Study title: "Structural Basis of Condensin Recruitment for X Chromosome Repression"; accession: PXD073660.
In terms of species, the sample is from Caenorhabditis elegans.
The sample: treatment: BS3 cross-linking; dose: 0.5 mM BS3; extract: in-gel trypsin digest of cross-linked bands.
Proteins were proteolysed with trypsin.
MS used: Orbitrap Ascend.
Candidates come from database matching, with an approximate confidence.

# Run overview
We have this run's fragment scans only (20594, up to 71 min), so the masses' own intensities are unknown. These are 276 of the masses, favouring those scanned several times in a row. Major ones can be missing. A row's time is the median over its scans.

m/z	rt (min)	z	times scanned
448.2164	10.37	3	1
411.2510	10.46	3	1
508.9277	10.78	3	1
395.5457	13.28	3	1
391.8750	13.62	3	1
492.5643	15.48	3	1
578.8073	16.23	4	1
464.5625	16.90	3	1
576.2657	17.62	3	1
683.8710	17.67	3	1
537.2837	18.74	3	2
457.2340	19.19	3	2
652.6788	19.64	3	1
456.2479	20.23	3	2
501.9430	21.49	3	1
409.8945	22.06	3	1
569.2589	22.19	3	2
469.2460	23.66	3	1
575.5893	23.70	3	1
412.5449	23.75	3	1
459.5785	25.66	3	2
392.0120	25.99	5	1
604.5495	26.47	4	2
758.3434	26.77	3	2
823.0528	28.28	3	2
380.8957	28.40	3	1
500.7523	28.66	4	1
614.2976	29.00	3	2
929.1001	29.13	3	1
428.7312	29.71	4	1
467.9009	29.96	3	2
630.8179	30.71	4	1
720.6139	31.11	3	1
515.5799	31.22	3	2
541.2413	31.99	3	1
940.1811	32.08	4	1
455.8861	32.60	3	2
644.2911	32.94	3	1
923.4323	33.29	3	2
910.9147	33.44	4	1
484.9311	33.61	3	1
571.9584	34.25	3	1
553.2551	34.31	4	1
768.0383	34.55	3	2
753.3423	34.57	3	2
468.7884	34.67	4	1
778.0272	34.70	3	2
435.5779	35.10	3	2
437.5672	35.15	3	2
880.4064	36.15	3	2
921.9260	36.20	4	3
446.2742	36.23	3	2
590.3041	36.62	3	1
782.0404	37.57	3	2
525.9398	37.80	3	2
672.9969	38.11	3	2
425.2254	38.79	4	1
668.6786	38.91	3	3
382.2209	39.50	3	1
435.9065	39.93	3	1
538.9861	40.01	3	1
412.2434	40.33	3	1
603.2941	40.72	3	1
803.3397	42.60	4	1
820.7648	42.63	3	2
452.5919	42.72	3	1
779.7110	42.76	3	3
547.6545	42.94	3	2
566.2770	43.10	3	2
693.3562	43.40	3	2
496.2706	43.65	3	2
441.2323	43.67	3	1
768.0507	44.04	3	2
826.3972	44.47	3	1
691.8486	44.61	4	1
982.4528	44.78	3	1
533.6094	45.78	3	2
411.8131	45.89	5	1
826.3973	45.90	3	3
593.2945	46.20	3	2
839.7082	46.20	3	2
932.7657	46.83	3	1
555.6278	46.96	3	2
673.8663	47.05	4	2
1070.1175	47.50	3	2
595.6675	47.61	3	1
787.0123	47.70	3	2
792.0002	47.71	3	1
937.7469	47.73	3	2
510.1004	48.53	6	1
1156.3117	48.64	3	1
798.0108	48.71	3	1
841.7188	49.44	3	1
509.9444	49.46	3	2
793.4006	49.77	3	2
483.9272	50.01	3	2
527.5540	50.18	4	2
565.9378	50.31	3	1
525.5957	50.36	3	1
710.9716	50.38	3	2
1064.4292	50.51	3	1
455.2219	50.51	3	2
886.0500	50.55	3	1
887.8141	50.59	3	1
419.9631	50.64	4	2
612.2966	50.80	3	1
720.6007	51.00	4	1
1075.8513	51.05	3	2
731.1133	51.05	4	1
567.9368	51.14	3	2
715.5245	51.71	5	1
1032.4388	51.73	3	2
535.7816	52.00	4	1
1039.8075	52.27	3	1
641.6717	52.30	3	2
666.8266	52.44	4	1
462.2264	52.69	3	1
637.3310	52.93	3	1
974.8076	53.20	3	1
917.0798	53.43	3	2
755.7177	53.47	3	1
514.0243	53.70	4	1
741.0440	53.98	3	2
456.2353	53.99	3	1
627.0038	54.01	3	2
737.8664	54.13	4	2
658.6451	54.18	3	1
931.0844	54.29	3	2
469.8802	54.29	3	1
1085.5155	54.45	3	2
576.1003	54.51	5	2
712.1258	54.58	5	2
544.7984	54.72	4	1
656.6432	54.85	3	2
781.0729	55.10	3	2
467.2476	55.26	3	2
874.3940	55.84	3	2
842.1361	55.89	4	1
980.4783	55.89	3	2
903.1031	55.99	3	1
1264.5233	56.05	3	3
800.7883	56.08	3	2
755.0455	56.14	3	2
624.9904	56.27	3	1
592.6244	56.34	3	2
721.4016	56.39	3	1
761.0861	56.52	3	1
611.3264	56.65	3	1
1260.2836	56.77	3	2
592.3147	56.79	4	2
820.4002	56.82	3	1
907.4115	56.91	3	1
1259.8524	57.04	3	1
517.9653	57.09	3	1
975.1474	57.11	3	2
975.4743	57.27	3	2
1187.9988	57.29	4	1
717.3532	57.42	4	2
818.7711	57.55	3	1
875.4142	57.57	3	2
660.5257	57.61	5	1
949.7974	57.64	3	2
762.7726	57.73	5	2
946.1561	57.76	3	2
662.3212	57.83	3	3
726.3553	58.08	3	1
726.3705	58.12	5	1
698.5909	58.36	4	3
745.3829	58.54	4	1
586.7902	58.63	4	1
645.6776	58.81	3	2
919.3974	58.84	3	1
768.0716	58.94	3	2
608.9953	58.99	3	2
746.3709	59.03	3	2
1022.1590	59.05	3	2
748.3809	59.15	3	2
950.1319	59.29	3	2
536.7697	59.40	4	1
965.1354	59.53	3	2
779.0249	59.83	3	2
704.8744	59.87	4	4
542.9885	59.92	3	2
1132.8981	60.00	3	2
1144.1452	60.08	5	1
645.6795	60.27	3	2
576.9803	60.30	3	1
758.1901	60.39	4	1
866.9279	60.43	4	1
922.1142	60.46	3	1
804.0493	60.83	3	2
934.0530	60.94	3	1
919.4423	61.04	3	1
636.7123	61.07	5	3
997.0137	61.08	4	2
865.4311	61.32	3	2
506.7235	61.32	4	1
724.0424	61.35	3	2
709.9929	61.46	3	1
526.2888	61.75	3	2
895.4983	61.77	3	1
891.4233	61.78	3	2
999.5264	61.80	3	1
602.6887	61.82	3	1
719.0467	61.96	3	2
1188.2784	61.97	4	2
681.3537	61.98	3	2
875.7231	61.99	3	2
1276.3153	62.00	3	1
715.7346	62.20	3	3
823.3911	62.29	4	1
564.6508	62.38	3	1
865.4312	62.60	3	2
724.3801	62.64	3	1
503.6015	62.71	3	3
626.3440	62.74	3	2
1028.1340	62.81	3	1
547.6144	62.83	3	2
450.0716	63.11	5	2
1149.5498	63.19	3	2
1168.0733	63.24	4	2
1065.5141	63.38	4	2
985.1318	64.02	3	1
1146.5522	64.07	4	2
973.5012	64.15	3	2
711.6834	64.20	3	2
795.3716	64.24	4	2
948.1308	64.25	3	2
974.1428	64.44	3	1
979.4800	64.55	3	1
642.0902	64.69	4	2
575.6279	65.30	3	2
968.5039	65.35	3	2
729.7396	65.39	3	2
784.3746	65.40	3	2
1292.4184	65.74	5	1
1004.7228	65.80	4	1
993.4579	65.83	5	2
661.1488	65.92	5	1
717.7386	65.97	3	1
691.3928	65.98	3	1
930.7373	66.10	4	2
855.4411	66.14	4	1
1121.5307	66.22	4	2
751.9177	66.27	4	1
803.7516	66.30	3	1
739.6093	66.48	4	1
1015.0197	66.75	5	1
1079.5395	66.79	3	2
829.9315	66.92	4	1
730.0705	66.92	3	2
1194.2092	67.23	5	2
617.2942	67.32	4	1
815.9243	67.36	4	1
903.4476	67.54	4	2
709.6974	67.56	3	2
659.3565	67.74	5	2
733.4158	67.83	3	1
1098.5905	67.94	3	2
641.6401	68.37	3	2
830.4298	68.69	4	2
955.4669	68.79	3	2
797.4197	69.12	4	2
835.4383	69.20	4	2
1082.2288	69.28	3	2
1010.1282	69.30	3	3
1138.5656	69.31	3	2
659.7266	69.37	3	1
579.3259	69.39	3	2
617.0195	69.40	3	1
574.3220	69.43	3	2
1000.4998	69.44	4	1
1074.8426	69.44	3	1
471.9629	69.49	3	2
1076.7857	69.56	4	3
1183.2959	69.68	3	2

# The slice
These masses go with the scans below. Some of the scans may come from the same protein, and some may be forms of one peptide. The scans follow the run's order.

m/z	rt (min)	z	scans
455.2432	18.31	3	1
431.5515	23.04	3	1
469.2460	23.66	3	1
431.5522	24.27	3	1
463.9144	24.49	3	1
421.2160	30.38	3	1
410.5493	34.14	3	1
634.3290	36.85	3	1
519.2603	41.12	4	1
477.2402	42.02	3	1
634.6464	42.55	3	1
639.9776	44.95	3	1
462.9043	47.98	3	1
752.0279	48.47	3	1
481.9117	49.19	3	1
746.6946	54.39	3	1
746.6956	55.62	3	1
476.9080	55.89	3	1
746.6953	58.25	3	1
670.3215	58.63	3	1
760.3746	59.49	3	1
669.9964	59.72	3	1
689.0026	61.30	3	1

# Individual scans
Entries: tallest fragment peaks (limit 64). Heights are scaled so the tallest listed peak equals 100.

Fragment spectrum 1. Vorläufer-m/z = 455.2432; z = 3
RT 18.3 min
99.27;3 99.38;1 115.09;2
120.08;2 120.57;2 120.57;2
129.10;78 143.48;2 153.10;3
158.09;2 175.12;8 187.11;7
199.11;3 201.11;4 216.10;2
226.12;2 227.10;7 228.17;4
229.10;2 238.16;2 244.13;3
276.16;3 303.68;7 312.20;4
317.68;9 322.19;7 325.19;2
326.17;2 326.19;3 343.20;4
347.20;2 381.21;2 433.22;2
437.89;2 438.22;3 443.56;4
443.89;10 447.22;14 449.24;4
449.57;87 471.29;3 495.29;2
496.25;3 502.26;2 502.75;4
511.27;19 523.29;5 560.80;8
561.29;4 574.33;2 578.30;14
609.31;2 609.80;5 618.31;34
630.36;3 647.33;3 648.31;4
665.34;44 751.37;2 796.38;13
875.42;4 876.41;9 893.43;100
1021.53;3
Peptide call: KDVKPMSQQFR
Probability: 99%
Protein: Zinc finger protein sdc-3 (sdc-3, P34706)
Assigned peaks:
mz,ion
120.08,imm F
158.09,y1-NH3
175.12,y1
201.11,int PM-CO
216.10,int SQ
226.12,b2-H2O
227.10,b2-NH3
228.17,int VK
229.10,int PM
244.13,b2
276.16,b5-NH3(2+)
322.19,y2
325.19,b3-H2O
326.17,b3-NH3
343.20,b3
433.22,y3-NH3
438.22,y7-H2O(2+)
447.22,y7(2+)
449.24,prec-H2O(3+)
449.57,prec-NH3(3+)
471.29,b4
502.26,y8-H2O(2+)
502.75,y8-NH3(2+)
511.27,y8(2+)
560.80,y9(2+)
578.30,y4
609.31,y10-H2O(2+)
609.80,y10-NH3(2+)
618.31,y10(2+)
647.33,y5-H2O
648.31,y5-NH3
665.34,y5
796.38,y6
875.42,y7-H2O
876.41,y7-NH3
893.43,y7
1021.53,y8

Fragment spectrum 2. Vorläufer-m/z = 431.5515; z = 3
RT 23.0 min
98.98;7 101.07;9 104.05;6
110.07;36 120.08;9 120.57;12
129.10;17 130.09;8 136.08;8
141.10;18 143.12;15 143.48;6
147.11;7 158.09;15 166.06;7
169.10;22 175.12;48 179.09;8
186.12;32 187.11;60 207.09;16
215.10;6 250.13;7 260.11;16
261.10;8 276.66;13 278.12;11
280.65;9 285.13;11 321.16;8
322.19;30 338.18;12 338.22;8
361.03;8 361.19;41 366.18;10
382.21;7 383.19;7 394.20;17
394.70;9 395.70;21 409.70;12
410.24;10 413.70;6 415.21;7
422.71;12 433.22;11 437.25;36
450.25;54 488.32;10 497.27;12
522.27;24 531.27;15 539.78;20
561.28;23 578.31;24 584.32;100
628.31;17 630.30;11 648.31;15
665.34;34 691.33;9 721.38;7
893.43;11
Relative to scan 1, the neutral mass is about 71.08 Da lighter. Recurring here: scan 1's y1, y2, y4, y5 and y7.
Peptide call: DVK(cam)PMSQQFR
Probability: 90%
Protein: Zinc finger protein sdc-3 (sdc-3, P34706)
Assigned peaks:
mz,ion
101.07,imm Q
104.05,imm M
120.08,imm F
158.09,y1-NH3
175.12,y1
187.11,a2
215.10,b2
322.19,y2
382.21,b3-H2O
383.19,b3-NH3
433.22,y3-NH3
450.25,y3
497.27,b4
531.27,y8-NH3(2+)
539.78,y8(2+)
561.28,y4-NH3
578.31,y4
628.31,b5
648.31,y5-NH3
665.34,y5
893.43,y7

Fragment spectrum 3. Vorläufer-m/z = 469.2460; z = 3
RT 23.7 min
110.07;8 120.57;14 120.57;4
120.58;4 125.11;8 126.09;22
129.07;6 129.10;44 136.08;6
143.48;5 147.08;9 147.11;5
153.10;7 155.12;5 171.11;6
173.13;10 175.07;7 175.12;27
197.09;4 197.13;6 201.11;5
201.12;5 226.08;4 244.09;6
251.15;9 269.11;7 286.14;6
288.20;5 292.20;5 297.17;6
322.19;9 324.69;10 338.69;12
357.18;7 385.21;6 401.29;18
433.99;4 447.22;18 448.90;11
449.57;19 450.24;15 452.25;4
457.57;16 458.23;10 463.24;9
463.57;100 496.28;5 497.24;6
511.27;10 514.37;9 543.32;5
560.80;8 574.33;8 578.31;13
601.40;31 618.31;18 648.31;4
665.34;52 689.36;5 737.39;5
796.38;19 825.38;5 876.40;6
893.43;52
Compared with scan 1, this peptide measures about 42.01 Da heavier. Shared peaks include that scan's y4, y5, y6, y7, y7(2+), y8(2+), y9(2+) and y10(2+). Shifted by that mass: that scan's b2 to 286.14, b3 to 385.21.
Peptide call: (ac)-KDVKPMSQQFR
Probability: 90%
Protein: Zinc finger protein sdc-3 (sdc-3, P34706)
Assigned peaks:
mz,ion
171.11,b1
175.12,y1
269.11,b2-NH3
286.14,b2
297.17,b5-NH3(2+)
322.19,y2
385.21,b3
447.22,y7(2+)
450.24,y3
463.24,prec-H2O(3+)
463.57,prec-NH3(3+)
496.28,b4-NH3
511.27,y8(2+)
560.80,y9(2+)
578.31,y4
618.31,y10(2+)
648.31,y5-NH3
665.34,y5
796.38,y6
876.40,y7-NH3
893.43,y7

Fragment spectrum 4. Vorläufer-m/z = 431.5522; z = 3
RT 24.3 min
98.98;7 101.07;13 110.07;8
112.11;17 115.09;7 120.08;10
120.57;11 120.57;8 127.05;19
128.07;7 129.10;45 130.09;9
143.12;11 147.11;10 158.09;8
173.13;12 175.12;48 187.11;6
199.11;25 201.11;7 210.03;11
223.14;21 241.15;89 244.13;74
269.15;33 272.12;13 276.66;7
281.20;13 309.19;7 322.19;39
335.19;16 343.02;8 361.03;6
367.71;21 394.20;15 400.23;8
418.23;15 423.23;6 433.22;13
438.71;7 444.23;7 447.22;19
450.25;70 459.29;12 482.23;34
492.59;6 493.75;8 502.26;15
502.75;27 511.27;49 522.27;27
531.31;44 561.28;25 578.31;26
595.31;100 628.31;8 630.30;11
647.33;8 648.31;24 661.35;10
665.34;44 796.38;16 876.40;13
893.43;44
The same precursor as scan 2. A modification may sit on another residue here, which would move the fragments between the two sites. Recurring here: that scan's b5, y1, y2, y3, y4, y5 and y7.
Peptide call: (cam)-DVKPMSQQFR
Probability: 70%
Close rivals: something else (prob. 30%)
Protein: Zinc finger protein sdc-3 (sdc-3, P34706), if the peptide is right
Assigned peaks:
mz,ion
101.07,imm Q
120.08,imm F
158.09,y1-NH3
175.12,y1
244.13,a2
272.12,b2
322.19,y2
433.22,y3-NH3
438.71,y7-NH3(2+)
444.23,int KPMS
447.22,y7(2+)
450.25,y3
502.26,y8-H2O(2+)
502.75,y8-NH3(2+)
511.27,y8(2+)
561.28,y4-NH3
578.31,y4
628.31,b5
647.33,y5-H2O
648.31,y5-NH3
665.34,y5
796.38,y6
876.40,y7-NH3
893.43,y7

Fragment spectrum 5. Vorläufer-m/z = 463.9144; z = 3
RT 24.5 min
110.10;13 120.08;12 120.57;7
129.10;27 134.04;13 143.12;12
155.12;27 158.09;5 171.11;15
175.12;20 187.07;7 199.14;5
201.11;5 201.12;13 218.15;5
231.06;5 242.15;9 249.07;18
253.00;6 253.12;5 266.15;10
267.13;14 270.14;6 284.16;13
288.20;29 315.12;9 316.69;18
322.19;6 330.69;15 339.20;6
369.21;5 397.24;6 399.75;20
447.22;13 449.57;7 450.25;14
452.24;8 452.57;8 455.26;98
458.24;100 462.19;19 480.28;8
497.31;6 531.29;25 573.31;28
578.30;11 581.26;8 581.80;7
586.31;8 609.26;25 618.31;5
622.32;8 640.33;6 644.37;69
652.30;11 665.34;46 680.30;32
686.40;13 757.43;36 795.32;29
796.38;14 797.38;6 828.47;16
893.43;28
Compared with scan 1, this peptide measures about 26.01 Da heavier. The peaks in common include that scan's y1, y2, y4, y5, y6, y7, y7(2+) and y10(2+). Shifted by that mass: that scan's b2 to 270.14, b3 to 369.21, b4 to 497.31.
Peptide call: (+26)-KDVKPMSQQFR
Probability: 90%
Protein: Zinc finger protein sdc-3 (sdc-3, P34706)
Assigned peaks:
mz,ion
120.08,imm F
155.12,b1
158.09,y1-NH3
175.12,y1
242.15,a2
253.12,b2-NH3
270.14,b2
322.19,y2
369.21,b3
447.22,y7(2+)
450.25,y3
458.24,prec-NH3(3+)
480.28,b4-NH3
497.31,b4
578.30,y4
618.31,y10(2+)
665.34,y5
796.38,y6
893.43,y7

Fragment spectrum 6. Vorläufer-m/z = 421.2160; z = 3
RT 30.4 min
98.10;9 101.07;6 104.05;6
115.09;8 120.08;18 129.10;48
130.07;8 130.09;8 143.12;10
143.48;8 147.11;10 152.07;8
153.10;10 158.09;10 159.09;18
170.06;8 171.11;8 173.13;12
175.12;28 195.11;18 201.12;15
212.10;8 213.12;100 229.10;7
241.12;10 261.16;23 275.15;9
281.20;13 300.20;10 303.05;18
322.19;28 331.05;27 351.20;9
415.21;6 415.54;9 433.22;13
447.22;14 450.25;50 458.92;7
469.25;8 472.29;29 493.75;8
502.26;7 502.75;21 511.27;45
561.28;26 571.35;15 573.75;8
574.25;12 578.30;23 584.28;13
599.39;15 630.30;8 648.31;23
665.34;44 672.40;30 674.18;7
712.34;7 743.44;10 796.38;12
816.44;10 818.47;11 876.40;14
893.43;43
Compared with scan 2, this peptide measures about 31.01 Da lighter. Recurring here: scan 2's y1, y2, y3, y4, y5 and y7.
Peptide call: (+26)-DVKPMSQQFR
Probability: 90%
Protein: Zinc finger protein sdc-3 (sdc-3, P34706)
Assigned peaks:
mz,ion
101.07,imm Q
104.05,imm M
120.08,imm F
158.09,y1-NH3
175.12,y1
213.12,a2
229.10,int PM
241.12,b2
322.19,y2
351.20,b3-H2O
415.21,prec-H2O(3+)
415.54,prec-NH3(3+)
433.22,y3-NH3
447.22,y7(2+)
450.25,y3
502.26,y8-H2O(2+)
502.75,y8-NH3(2+)
511.27,y8(2+)
561.28,y4-NH3
578.30,y4
648.31,y5-NH3
665.34,y5
796.38,y6
876.40,y7-NH3
893.43,y7

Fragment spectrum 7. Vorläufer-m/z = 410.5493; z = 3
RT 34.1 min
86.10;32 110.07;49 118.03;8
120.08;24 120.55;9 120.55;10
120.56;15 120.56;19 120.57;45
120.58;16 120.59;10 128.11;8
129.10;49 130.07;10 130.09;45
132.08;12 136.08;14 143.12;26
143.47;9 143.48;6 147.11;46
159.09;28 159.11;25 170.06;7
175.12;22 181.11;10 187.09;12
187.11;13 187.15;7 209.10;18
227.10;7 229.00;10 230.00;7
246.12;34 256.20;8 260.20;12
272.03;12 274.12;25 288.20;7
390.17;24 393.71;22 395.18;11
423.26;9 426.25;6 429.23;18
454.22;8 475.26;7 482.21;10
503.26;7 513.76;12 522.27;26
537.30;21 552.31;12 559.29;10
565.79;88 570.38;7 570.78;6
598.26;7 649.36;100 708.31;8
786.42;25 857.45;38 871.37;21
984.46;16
Peptide call: VSWAHPEYIK
Probability: 99%
Protein: Zinc finger protein sdc-3 (sdc-3, P34706)
Assigned peaks:
mz,ion
86.10,imm L/I
110.07,imm H
129.10,y1-H2O
130.09,y1-NH3
136.08,imm Y
147.11,y1
159.09,imm W
159.11,a2
181.11,int AH-CO
187.11,b2
209.10,int AH
227.10,int PE
246.12,int SW-CO
260.20,y2
274.12,int SW
390.17,int PEY
393.71,y6(2+)
395.18,b7-H2O(2+)
423.26,y3
429.23,y7(2+)
482.21,int SWAH
513.76,y8-NH3(2+)
522.27,y8(2+)
552.31,y4
565.79,y9(2+)
649.36,y5
786.42,y6
857.45,y7

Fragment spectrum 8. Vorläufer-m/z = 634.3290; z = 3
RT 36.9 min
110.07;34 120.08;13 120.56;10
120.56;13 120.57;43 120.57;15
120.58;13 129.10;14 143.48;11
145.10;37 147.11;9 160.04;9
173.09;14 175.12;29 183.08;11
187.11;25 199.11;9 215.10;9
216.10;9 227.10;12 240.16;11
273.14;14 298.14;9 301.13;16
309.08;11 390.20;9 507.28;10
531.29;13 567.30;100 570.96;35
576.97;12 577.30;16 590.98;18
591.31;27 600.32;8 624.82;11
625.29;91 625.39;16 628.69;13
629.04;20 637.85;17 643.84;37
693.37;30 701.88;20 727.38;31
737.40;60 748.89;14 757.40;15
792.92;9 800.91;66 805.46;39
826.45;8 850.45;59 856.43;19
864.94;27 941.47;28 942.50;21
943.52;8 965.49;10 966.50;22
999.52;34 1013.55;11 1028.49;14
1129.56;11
Peptide call: TAQSQVSWAHPEYIKR
Probability: 99%
Protein: Zinc finger protein sdc-3 (sdc-3, P34706)
Assigned peaks:
mz,ion
110.07,imm H
145.10,a2
173.09,b2
175.12,y1
507.28,y8(2+)
576.97,y14(3+)
577.30,y14(3+) isotope
591.31,y9-H2O(2+)
600.32,y9(2+)
643.84,y10(2+)
693.37,y11(2+)
748.89,y12-NH3(2+)
757.40,y12(2+)
800.91,y13(2+)
805.46,y6
856.43,y14-NH3(2+)
864.94,y14(2+)
1013.55,y8

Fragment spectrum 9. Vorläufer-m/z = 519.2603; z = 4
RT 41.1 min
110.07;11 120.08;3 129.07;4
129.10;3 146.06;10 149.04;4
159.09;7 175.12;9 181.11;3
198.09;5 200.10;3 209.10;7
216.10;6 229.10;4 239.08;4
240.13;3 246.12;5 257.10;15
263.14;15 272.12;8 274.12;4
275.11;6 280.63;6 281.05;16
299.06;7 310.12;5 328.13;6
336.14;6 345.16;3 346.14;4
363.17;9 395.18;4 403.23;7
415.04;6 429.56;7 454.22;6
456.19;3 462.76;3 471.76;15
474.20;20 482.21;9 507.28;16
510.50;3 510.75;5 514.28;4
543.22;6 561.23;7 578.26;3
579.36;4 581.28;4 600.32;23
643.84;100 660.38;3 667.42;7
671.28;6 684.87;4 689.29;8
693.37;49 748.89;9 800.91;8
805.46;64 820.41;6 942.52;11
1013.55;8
Against scan 8, this peptide measures about 173.05 Da heavier. Shared peaks include scan 8's y1, y6, y8, y8(2+), y9(2+), y10(2+), y11(2+) and y13(2+). Moved by the same mass: scan 8's b2 to 346.14 (b3 here).
Peptide call: (+26)-M(ox)TAQSQVSWAHPEYIKR
Probability: 80%
Close rivals: something else (prob. 20%)
Protein: Zinc finger protein sdc-3 (sdc-3, P34706), if the peptide is right
Assigned peaks:
mz,ion
110.07,imm H
146.06,a1
159.09,imm W
175.12,y1
181.11,int AH-CO
198.09,int QS-H2O
200.10,int AQ
209.10,int AH
216.10,int QS
246.12,int SW-CO
257.10,b2-H2O
274.12,int SW
275.11,b2
328.13,b3-H2O
345.16,int SWA
346.14,b3
395.18,int WAH
403.23,y6(2+)
429.56,y10(3+)
456.19,b4-H2O
462.76,y7-H2O(2+)
471.76,y7(2+)
474.20,b4
482.21,int SWAH
507.28,y8(2+)
543.22,b5-H2O
561.23,b5
579.36,y4
600.32,y9(2+)
643.84,y10(2+)
671.28,b6-H2O
689.29,b6
693.37,y11(2+)
748.89,y12-NH3(2+)
800.91,y13(2+)
805.46,y6
942.52,y7
1013.55,y8

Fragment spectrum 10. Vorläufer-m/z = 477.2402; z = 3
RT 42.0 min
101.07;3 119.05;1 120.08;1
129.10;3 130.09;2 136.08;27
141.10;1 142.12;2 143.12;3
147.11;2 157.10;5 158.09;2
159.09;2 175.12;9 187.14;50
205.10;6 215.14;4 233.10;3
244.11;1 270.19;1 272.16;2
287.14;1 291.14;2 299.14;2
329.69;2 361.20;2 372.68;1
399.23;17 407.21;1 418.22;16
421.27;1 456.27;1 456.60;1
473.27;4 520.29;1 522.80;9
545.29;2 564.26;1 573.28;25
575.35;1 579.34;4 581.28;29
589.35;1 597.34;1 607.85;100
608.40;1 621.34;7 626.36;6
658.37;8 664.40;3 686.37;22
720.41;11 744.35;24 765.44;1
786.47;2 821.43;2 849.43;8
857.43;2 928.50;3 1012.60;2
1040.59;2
Peptide call: no confident match

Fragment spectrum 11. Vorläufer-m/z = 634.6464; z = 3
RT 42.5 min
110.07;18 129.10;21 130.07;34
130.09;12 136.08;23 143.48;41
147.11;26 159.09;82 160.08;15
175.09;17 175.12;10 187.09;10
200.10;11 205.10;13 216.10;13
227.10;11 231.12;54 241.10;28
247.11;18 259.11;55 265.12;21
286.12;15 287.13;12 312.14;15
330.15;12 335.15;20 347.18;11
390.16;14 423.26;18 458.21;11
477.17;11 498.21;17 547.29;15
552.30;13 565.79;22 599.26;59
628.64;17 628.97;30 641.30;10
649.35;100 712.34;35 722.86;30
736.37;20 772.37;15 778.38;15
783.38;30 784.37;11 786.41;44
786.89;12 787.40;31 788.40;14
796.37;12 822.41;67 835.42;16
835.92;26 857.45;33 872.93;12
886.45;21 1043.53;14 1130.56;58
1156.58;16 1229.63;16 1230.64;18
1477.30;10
Relative to scan 7, the neutral mass is about 672.29 Da heavier. The peaks in common include that scan's y1, y3, y4, y5, y6, y7 and y9(2+).
Peptide call: (+26)-MTAQSQVSWAHPEYIK
Probability: 80%
Close rivals: something else (prob. 20%)
Protein: Zinc finger protein sdc-3 (sdc-3, P34706), if the peptide is right
Assigned peaks:
mz,ion
110.07,imm H
129.10,y1-H2O
130.07,a1
130.09,y1-NH3
136.08,imm Y
147.11,y1
159.09,imm W
200.10,int AQ
216.10,int QS
227.10,int PE
231.12,a2
241.10,b2-H2O
259.11,b2
287.13,int AQS
312.14,b3-H2O
330.15,b3
390.16,int PEY
423.26,y3
458.21,b4
552.30,y4
565.79,y9(2+)
628.64,prec-H2O(3+)
628.97,prec-NH3(3+)
649.35,y5
722.86,y12(2+)
772.37,b7
778.38,y13-NH3(2+)
786.41,y6
786.89,y13(2+)
822.41,y14(2+)
857.45,y7
872.93,y15(2+)
1043.53,y8
1130.56,y9
1229.63,y10
1230.64,y10 isotope

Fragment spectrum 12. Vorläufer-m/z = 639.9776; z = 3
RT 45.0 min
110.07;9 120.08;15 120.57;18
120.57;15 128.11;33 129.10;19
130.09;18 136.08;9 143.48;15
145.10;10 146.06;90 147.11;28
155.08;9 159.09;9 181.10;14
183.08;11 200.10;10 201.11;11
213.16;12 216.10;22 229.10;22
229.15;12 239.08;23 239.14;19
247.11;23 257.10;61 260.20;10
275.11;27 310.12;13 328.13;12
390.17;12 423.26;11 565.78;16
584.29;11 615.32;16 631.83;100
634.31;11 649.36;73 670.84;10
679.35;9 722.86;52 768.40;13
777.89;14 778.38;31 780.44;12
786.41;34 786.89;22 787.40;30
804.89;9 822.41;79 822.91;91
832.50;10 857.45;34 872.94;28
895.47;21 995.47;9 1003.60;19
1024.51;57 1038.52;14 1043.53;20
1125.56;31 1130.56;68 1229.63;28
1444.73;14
Relative to scan 7, this peptide measures about 688.28 Da heavier. Recurring here: scan 7's y1, y2, y3, y5, y6, y7 and y9(2+).
Peptide call: (+26)-M(ox)TAQSQVSWAHPEYIK
Probability: 90%
Protein: Zinc finger protein sdc-3 (sdc-3, P34706)
Assigned peaks:
mz,ion
110.07,imm H
129.10,y1-H2O
130.09,y1-NH3
136.08,imm Y
146.06,a1
147.11,y1
159.09,imm W
200.10,int AQ
216.10,int QS
247.11,a2
257.10,b2-H2O
260.20,y2
275.11,b2
328.13,b3-H2O
390.17,int PEY
423.26,y3
565.78,y9(2+)
615.32,y10(2+)
649.36,y5
670.84,y11-NH3(2+)
679.35,y11(2+)
722.86,y12(2+)
768.40,y6-H2O
777.89,y13-H2O(2+)
778.38,y13-NH3(2+)
786.41,y6
786.89,y13(2+)
822.41,y14(2+)
822.91,y14(2+) isotope
857.45,y7
872.94,y15(2+)
1043.53,y8
1130.56,y9
1229.63,y10
1444.73,y12

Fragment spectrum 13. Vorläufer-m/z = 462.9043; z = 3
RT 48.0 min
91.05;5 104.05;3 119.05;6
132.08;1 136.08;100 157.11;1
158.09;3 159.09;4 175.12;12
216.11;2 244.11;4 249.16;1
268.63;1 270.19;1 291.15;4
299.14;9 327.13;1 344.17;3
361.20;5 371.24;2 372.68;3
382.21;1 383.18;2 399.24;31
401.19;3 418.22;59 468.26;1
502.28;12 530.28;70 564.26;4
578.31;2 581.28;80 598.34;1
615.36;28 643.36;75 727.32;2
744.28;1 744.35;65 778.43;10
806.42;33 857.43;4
Peptide call: RLEMIYYGWR
Probability: 99%
Protein: Zinc finger protein sdc-3 (sdc-3, P34706)
Assigned peaks:
mz,ion
104.05,imm M
136.08,imm Y
157.11,y1-H2O
158.09,y1-NH3
159.09,imm W
175.12,y1
216.11,int GW-CO
244.11,int GW
270.19,b2
291.15,y4(2+)
299.14,int YY-CO
327.13,int YY
344.17,y2-NH3
361.20,y2
371.24,a3
372.68,y5(2+)
382.21,b3-NH3
399.24,b3
401.19,y3-NH3
418.22,y3
502.28,a4
530.28,b4
564.26,y4-NH3
581.28,y4
615.36,a5
643.36,b5
727.32,y5-NH3
744.35,y5
778.43,a6
806.42,b6
857.43,y6

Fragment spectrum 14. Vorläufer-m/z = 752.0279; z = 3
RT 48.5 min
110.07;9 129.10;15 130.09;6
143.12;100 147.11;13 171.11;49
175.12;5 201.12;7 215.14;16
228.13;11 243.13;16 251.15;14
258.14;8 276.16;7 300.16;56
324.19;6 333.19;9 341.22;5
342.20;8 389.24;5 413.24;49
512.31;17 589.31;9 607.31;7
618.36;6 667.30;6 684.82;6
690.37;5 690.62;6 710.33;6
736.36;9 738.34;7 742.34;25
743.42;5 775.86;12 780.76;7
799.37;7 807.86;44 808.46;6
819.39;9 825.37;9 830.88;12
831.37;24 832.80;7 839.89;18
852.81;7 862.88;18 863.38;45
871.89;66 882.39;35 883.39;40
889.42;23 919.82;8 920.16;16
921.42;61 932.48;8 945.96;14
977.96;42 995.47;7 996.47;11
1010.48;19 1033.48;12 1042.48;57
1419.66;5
Peptide call: AVELVQMDEDKLM(ox)EAM(ox)IEK
Probability: 99%
Protein: Zinc finger protein sdc-3 (sdc-3, P34706)
Assigned peaks:
mz,ion
129.10,y1-H2O
130.09,y1-NH3
143.12,a2
147.11,y1
171.11,b2
215.14,int EL-CO
228.13,int VQ
243.13,int EL
258.14,y2-H2O
276.16,y2
300.16,b3
324.19,int VEL-H2O
341.22,int LVQ
342.20,int VEL
389.24,y3
413.24,b4
512.31,b5
607.31,y5
684.82,y11(2+)
710.33,y12-CH4SO(2+)
736.36,y6
742.34,y12(2+)
775.86,y13-CH4SO(2+)
807.86,y13(2+)
819.39,y7-CH4SO
839.89,y14-CH4SO(2+)
862.88,y14-H2O(2+)
863.38,y14-NH3(2+)
871.89,y14(2+)
883.39,y7
889.42,y15-CH4SO(2+)
921.42,y15(2+)
932.48,y8-CH4SO
945.96,y16-CH4SO(2+)
977.96,y16(2+)
996.47,y8
1010.48,y17-CH4SO(2+)
1033.48,y17-H2O(2+)
1042.48,y17(2+)
1419.66,y12-CH4SO

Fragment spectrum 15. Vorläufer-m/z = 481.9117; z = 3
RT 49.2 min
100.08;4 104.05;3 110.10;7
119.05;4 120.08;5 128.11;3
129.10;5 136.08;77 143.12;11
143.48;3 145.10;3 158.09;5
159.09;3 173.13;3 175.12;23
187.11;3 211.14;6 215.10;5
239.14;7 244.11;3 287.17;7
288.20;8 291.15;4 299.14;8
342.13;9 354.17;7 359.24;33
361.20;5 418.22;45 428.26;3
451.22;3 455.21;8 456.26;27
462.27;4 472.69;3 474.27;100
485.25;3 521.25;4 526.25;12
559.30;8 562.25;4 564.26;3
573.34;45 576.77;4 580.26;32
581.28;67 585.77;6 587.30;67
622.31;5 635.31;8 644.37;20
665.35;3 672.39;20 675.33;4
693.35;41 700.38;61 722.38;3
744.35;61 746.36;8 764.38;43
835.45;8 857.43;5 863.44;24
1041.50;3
Peptide call: RLE(cam)MIYYGWR
Probability: 35%
Close rivals: (cam)-RLEMIYYGWR (prob. 35%); something else (prob. 30%)
The site of the modification is ambiguous.
Protein: Zinc finger protein sdc-3 (sdc-3, P34706), if the peptide is right
Assigned peaks (best match):
mz,ion
104.05,imm M
136.08,imm Y
158.09,y1-NH3
159.09,imm W
175.12,y1
244.11,int GW
291.15,y4(2+)
361.20,y2
418.22,y3
428.26,a3
456.26,b3
559.30,a4
564.26,y4-NH3
581.28,y4
587.30,b4
635.31,b9(2+)
672.39,a5
700.38,b5
744.35,y5
835.45,a6
857.43,y6
863.44,b6

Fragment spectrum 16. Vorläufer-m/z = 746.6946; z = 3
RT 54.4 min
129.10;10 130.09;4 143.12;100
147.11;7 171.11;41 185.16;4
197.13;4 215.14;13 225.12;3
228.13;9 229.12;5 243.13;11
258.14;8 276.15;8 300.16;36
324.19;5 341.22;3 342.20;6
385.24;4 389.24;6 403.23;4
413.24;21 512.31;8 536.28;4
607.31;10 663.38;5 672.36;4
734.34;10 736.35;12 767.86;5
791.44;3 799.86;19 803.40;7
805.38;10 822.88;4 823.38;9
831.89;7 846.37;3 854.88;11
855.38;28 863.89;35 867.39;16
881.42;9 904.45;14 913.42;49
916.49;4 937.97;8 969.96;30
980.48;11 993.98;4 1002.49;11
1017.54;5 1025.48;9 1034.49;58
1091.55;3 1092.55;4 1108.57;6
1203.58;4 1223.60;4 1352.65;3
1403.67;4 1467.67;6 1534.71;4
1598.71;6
Against scan 14, the neutral mass is about 16.00 Da lighter. Shared peaks include that scan's b3, b4, b5, y1, y2, y3, y5 and y6. Shifted by that mass, divided by the ion's charge: that scan's y7 to 867.39, y8 to 980.48, y12(2+) to 734.34, y13(2+) to 799.86, y14(2+) to 863.89.
Peptide call: AVELVQMDEDKLMEAM(ox)IEK
Probability: 99%
Protein: Zinc finger protein sdc-3 (sdc-3, P34706)
Assigned peaks:
mz,ion
129.10,y1-H2O
130.09,y1-NH3
143.12,a2
147.11,y1
171.11,b2
215.14,int EL-CO
225.12,int EL-H2O
228.13,int VQ
229.12,int VE
243.13,int EL
258.14,y2-H2O
276.15,y2
300.16,b3
324.19,int VEL-H2O
341.22,int LVQ
342.20,int VEL
385.24,a4
389.24,y3
413.24,b4
512.31,b5
536.28,y4
607.31,y5
672.36,y6-CH4SO
734.34,y12(2+)
736.35,y6
767.86,y13-CH4SO(2+)
799.86,y13(2+)
803.40,y7-CH4SO
831.89,y14-CH4SO(2+)
854.88,y14-H2O(2+)
855.38,y14-NH3(2+)
863.89,y14(2+)
867.39,y7
881.42,y15-CH4SO(2+)
913.42,y15(2+)
916.49,y8-CH4SO
937.97,y16-CH4SO(2+)
969.96,y16(2+)
980.48,y8
1002.49,y17-CH4SO(2+)
1025.48,y17-H2O(2+)
1034.49,y17(2+)
1091.55,y9-NH3
1092.55,y9-NH3 isotope
1108.57,y9
1223.60,y10
1352.65,y11
1403.67,y12-CH4SO
1467.67,y12
1534.71,y13-CH4SO
1598.71,y13

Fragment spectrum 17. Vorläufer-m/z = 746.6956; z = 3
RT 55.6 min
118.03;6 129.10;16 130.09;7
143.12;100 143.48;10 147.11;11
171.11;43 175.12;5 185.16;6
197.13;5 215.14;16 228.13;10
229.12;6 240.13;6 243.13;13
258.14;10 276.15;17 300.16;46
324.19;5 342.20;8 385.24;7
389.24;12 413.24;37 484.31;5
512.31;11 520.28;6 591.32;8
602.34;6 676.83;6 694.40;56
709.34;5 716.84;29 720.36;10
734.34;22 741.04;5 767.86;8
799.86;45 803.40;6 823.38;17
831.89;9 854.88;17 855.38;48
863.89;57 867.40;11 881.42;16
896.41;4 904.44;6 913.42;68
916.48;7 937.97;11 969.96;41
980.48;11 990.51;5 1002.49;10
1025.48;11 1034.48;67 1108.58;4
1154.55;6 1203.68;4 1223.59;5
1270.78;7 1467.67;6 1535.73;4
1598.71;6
The same precursor as scan 16. A modification may sit on another residue here, which would move the fragments between the two sites. Recurring here: that scan's y12, y12(2+), y13, y13(2+), y14(2+), y15(2+), y16(2+) and y17(2+).
Peptide call: AVELVQMDEDKLM(ox)EAMIEK
Probability: 99%
Protein: Zinc finger protein sdc-3 (sdc-3, P34706)
Assigned peaks:
mz,ion
129.10,y1-H2O
130.09,y1-NH3
143.12,a2
147.11,y1
171.11,b2
215.14,int EL-CO
228.13,int VQ
229.12,int VE
243.13,int EL
258.14,y2-H2O
276.15,y2
300.16,b3
324.19,int VEL-H2O
342.20,int VEL
385.24,a4
389.24,y3
413.24,b4
484.31,a5
512.31,b5
520.28,y4
591.32,y5
676.83,y11(2+)
720.36,y6
734.34,y12(2+)
767.86,y13-CH4SO(2+)
799.86,y13(2+)
803.40,y7-CH4SO
831.89,y14-CH4SO(2+)
854.88,y14-H2O(2+)
855.38,y14-NH3(2+)
863.89,y14(2+)
867.40,y7
881.42,y15-CH4SO(2+)
913.42,y15(2+)
916.48,y8-CH4SO
937.97,y16-CH4SO(2+)
969.96,y16(2+)
980.48,y8
1002.49,y17-CH4SO(2+)
1025.48,y17-H2O(2+)
1034.48,y17(2+)
1108.58,y9
1223.59,y10
1467.67,y12
1598.71,y13

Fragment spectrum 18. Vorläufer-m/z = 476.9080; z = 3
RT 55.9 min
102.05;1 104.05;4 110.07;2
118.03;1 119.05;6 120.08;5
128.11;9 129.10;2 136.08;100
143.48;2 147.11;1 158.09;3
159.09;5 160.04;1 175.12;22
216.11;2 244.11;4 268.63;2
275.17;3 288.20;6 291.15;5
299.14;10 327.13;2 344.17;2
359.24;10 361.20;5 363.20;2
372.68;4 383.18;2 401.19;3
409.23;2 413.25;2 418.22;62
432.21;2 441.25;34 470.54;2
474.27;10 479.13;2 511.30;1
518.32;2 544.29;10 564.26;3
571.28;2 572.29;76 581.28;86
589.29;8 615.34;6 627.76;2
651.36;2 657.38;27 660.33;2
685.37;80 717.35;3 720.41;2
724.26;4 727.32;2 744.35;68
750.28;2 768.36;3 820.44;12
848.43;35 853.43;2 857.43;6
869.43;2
Compared with scan 13, this peptide measures about 42.01 Da heavier. Shared peaks include that scan's y1, y2, y3, y4, y4(2+), y5, y5(2+) and y6. Moved by the same mass: scan 13's b3 to 441.25, b4 to 572.29, b5 to 685.37, b6 to 848.43.
Peptide call: (ac)-RLEMIYYGWR
Probability: 75%
Close rivals: something else (prob. 25%)
Protein: Zinc finger protein sdc-3 (sdc-3, P34706), if the peptide is right
Assigned peaks:
mz,ion
102.05,imm E
104.05,imm M
136.08,imm Y
158.09,y1-NH3
159.09,imm W
175.12,y1
216.11,int GW-CO
244.11,int GW
291.15,y4(2+)
299.14,int YY-CO
327.13,int YY
344.17,y2-NH3
361.20,y2
372.68,y5(2+)
401.19,y3-NH3
413.25,a3
418.22,y3
441.25,b3
544.29,a4
564.26,y4-NH3
572.29,b4
581.28,y4
657.38,a5
685.37,b5
727.32,y5-NH3
744.35,y5
820.44,a6
848.43,b6
857.43,y6

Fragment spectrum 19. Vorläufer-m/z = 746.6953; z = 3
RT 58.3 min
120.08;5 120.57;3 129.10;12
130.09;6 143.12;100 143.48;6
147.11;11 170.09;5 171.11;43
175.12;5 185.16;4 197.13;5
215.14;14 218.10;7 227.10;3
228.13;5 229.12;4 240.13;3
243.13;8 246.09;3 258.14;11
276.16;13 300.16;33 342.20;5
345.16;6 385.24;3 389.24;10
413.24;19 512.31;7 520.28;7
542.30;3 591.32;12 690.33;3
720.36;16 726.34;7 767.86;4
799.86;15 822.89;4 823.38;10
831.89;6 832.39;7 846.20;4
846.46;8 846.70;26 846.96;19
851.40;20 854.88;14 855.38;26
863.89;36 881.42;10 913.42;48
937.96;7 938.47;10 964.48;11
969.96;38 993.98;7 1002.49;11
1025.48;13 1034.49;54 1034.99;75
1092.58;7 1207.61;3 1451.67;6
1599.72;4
The same precursor as scan 17, but 3 min later. A modification may sit on another residue here, which would move the fragments between the two sites. Shared peaks include scan 17's y4, y5, y6, y13(2+), y14(2+), y15(2+), y16(2+) and y17(2+).
Peptide call: AVELVQM(ox)DEDKLMEAMIEK
Probability: 99%
Protein: Zinc finger protein sdc-3 (sdc-3, P34706)
Assigned peaks:
mz,ion
129.10,y1-H2O
130.09,y1-NH3
143.12,a2
147.11,y1
171.11,b2
215.14,int EL-CO
228.13,int VQ
229.12,int VE
243.13,int EL
258.14,y2-H2O
276.16,y2
300.16,b3
342.20,int VEL
385.24,a4
389.24,y3
413.24,b4
512.31,b5
520.28,y4
591.32,y5
720.36,y6
726.34,y12(2+)
767.86,y13-CH4SO(2+)
799.86,y13(2+)
831.89,y14-CH4SO(2+)
832.39,y14-CH4SO(2+) isotope
851.40,y7
854.88,y14-H2O(2+)
855.38,y14-NH3(2+)
863.89,y14(2+)
881.42,y15-CH4SO(2+)
913.42,y15(2+)
937.96,y16-CH4SO(2+)
938.47,y16-CH4SO(2+) isotope
964.48,y8
969.96,y16(2+)
1002.49,y17-CH4SO(2+)
1025.48,y17-H2O(2+)
1034.49,y17(2+)
1034.99,y17(2+) isotope
1092.58,y9
1207.61,y10
1451.67,y12

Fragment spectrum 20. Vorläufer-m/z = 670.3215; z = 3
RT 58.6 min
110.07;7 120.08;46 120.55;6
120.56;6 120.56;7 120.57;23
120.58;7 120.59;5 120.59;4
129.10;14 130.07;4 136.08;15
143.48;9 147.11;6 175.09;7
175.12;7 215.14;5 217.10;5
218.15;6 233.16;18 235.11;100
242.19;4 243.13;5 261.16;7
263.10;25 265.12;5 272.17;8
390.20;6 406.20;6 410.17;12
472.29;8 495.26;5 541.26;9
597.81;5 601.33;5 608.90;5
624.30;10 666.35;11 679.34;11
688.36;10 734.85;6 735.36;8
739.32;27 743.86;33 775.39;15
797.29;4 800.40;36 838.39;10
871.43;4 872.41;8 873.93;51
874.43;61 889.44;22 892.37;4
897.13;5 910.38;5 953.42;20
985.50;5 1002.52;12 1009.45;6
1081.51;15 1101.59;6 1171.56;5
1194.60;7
Peptide call: DFFIEYLKDVN(deam)ENYAK
Probability: 98%
Protein: Zinc finger protein sdc-3 (sdc-3, P34706)
Assigned peaks:
mz,ion
120.08,imm F
129.10,y1-H2O
136.08,imm Y
147.11,y1
215.14,int IE-CO
218.15,y2
233.16,int FI-CO
235.11,a2
242.19,int LK
243.13,int IE
261.16,int FI
263.10,b2
390.20,int FIE
406.20,int IEY
410.17,b3
495.26,y4
541.26,y9(2+)
597.81,y10(2+)
624.30,y5
679.34,y11(2+)
734.85,y12-H2O(2+)
735.36,y12-H2O(2+) isotope
739.32,y6
743.86,y12(2+)
800.40,y13(2+)
838.39,y7
873.93,y14(2+)
874.43,y14(2+) isotope
953.42,y8
1081.51,y9
1171.56,b9
1194.60,y10

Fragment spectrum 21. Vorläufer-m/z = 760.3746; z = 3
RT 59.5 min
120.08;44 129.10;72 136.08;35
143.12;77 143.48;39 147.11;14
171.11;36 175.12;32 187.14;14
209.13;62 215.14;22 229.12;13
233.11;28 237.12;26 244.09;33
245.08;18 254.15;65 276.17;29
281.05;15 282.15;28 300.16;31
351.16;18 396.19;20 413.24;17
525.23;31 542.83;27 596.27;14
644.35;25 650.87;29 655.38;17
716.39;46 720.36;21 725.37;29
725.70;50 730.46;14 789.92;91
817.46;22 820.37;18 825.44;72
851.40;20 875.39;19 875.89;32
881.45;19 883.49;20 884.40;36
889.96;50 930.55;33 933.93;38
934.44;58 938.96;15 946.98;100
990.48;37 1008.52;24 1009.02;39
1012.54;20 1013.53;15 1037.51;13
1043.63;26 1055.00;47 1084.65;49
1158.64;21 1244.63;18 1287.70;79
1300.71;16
Peptide call: AVELVQMDEDK(cam)LMEAMIEK
Probability: 15%
Close rivals: AVELVQMDED(cam)KLMEAMIEK (prob. 5%); AVELVQMDE(cam)DKLMEAMIEK (prob. 5%); AVELVQMD(cam)EDKLMEAMIEK (prob. 5%); something else (prob. 70%)
The site of the modification is ambiguous.
Protein: Zinc finger protein sdc-3 (sdc-3, P34706), if the peptide is right
Assigned peaks (best match):
mz,ion
129.10,y1-H2O
143.12,a2
147.11,y1
171.11,b2
282.15,b3-H2O
300.16,b3
413.24,b4
720.36,y6
820.37,y13(2+)
851.40,y7
875.39,y14-H2O(2+)
875.89,y14-NH3(2+)
884.40,y14(2+)
933.93,y15(2+)
934.44,y15(2+) isotope
990.48,y16(2+)
1055.00,y17(2+)

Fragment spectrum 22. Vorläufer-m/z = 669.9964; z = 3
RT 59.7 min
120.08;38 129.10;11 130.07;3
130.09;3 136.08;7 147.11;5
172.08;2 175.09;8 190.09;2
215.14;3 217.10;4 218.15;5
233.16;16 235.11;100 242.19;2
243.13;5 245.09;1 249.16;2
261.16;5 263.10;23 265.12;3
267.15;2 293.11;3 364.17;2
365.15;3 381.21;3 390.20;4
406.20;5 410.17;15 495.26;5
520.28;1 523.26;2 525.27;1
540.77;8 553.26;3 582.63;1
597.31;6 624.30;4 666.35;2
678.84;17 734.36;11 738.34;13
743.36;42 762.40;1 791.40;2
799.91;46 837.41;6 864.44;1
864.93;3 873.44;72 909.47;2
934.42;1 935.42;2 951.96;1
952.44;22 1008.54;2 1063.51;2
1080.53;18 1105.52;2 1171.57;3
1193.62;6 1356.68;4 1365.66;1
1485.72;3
Against scan 20, the neutral mass is about 0.98 Da lighter. Recurring here: that scan's b2, b3, b9, y1, y2, y4 and y5. Shifted by that mass, divided by the ion's charge: that scan's y6 to 738.34, y7 to 837.41, y8 to 952.44, y9 to 1080.53, y9(2+) to 540.77.
Peptide call: DFFIEYLKDVNENYAK
Probability: 99%
Protein: Zinc finger protein sdc-3 (sdc-3, P34706)
Assigned peaks:
mz,ion
120.08,imm F
129.10,y1-H2O
130.09,y1-NH3
136.08,imm Y
147.11,y1
215.14,int IE-CO
218.15,y2
233.16,int FI-CO
235.11,a2
242.19,int LK
243.13,int IE
245.09,b2-H2O
261.16,int FI
263.10,b2
265.12,int EY-CO
293.11,int EY
381.21,y3
390.20,int FIE
406.20,int IEY
410.17,b3
495.26,y4
520.28,int YLKD
523.26,b4
540.77,y9(2+)
553.26,int FIEY
582.63,y14(3+)
597.31,y10(2+)
624.30,y5
678.84,y11(2+)
734.36,y12-H2O(2+)
738.34,y6
743.36,y12(2+)
791.40,y13-NH3(2+)
799.91,y13(2+)
837.41,y7
864.44,y14-H2O(2+)
864.93,y14-NH3(2+)
873.44,y14(2+)
934.42,y8-H2O
935.42,y8-NH3
952.44,y8
1063.51,y9-NH3
1080.53,y9
1171.57,b9
1193.62,y10
1356.68,y11
1485.72,y12

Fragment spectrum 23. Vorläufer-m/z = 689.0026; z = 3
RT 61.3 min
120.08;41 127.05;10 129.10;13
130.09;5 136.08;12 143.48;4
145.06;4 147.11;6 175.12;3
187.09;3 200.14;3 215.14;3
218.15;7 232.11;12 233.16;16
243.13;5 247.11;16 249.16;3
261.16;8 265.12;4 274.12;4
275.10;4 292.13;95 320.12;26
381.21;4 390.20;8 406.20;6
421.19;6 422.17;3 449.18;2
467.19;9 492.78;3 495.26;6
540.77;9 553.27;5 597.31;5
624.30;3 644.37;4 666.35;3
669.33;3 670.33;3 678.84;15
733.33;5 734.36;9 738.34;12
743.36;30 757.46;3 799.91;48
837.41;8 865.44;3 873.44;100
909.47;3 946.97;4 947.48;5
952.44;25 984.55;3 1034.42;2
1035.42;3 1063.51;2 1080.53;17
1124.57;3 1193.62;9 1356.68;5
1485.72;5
Against scan 22, the neutral mass is about 57.02 Da heavier. Shared peaks include scan 22's y10, y10(2+), y11, y11(2+), y12, y12(2+), y13(2+) and y14(2+). Shifted by that mass: scan 22's b2 to 320.12, b3 to 467.19.
Peptide call: D(cam)FFIEYLKDVNENYAK
Probability: 70%
Close rivals: (cam)-DFFIEYLKDVNENYAK (prob. 20%)
The site of the modification is ambiguous.
Protein: Zinc finger protein sdc-3 (sdc-3, P34706)
Assigned peaks (best match):
mz,ion
120.08,imm F
129.10,y1-H2O
130.09,y1-NH3
136.08,imm Y
145.06,a1
147.11,y1
200.14,y2-H2O
215.14,int IE-CO
218.15,y2
233.16,int FI-CO
243.13,int IE
261.16,int FI
292.13,a2
320.12,b2
381.21,y3
390.20,int FIE
406.20,int IEY
449.18,b3-H2O
467.19,b3
495.26,y4
540.77,y9(2+)
553.27,int FIEY
597.31,y10(2+)
624.30,y5
670.33,y11-NH3(2+)
678.84,y11(2+)
734.36,y12-H2O(2+)
738.34,y6
743.36,y12(2+)
799.91,y13(2+)
837.41,y7
873.44,y14(2+)
946.97,y15(2+)
947.48,y15(2+) isotope
952.44,y8
1063.51,y9-NH3
1080.53,y9
1193.62,y10
1356.68,y11
1485.72,y12

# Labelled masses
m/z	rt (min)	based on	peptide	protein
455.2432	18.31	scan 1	KDVKPMSQQFR	sdc-3
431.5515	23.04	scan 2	DVK(cam)PMSQQFR	sdc-3
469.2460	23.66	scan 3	(ac)-KDVKPMSQQFR	sdc-3
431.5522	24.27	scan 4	(cam)-DVKPMSQQFR (uncertain)	sdc-3, if the peptide is right
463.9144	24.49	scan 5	(+26)-KDVKPMSQQFR	sdc-3
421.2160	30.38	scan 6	(+26)-DVKPMSQQFR	sdc-3
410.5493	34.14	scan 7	VSWAHPEYIK	sdc-3
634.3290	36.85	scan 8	TAQSQVSWAHPEYIKR	sdc-3
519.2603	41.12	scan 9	(+26)-M(ox)TAQSQVSWAHPEYIKR (uncertain)	sdc-3, if the peptide is right
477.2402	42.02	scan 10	unassigned	-
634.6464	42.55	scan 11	(+26)-MTAQSQVSWAHPEYIK (uncertain)	sdc-3, if the peptide is right
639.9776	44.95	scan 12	(+26)-M(ox)TAQSQVSWAHPEYIK	sdc-3
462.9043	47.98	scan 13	RLEMIYYGWR	sdc-3
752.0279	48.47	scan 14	AVELVQMDEDKLM(ox)EAM(ox)IEK	sdc-3
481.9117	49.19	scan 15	RLE(cam)MIYYGWR (only a guess)	sdc-3, if the peptide is right
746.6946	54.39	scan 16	AVELVQMDEDKLMEAM(ox)IEK	sdc-3
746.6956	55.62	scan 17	AVELVQMDEDKLM(ox)EAMIEK	sdc-3
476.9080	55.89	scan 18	(ac)-RLEMIYYGWR (uncertain)	sdc-3, if the peptide is right
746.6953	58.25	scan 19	AVELVQM(ox)DEDKLMEAMIEK	sdc-3
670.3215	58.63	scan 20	DFFIEYLKDVN(deam)ENYAK	sdc-3
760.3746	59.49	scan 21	AVELVQMDEDK(cam)LMEAMIEK (only a guess)	sdc-3, if the peptide is right
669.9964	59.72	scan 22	DFFIEYLKDVNENYAK	sdc-3
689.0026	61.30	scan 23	D(cam)FFIEYLKDVNENYAK (site uncertain)	sdc-3

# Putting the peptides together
- Scans 1, 2, 3, 5, 6, 7, 8, 12, 13, 14, 16, 17, 19, 20, 22 and 23: 8 peptides of Zinc finger protein sdc-3 (sdc-3, P34706). These scans cover residues 1964-1990 and 2008-2053 of its 2150 residues. Scans 4, 9, 11, 15, 18 and 21 may belong here too.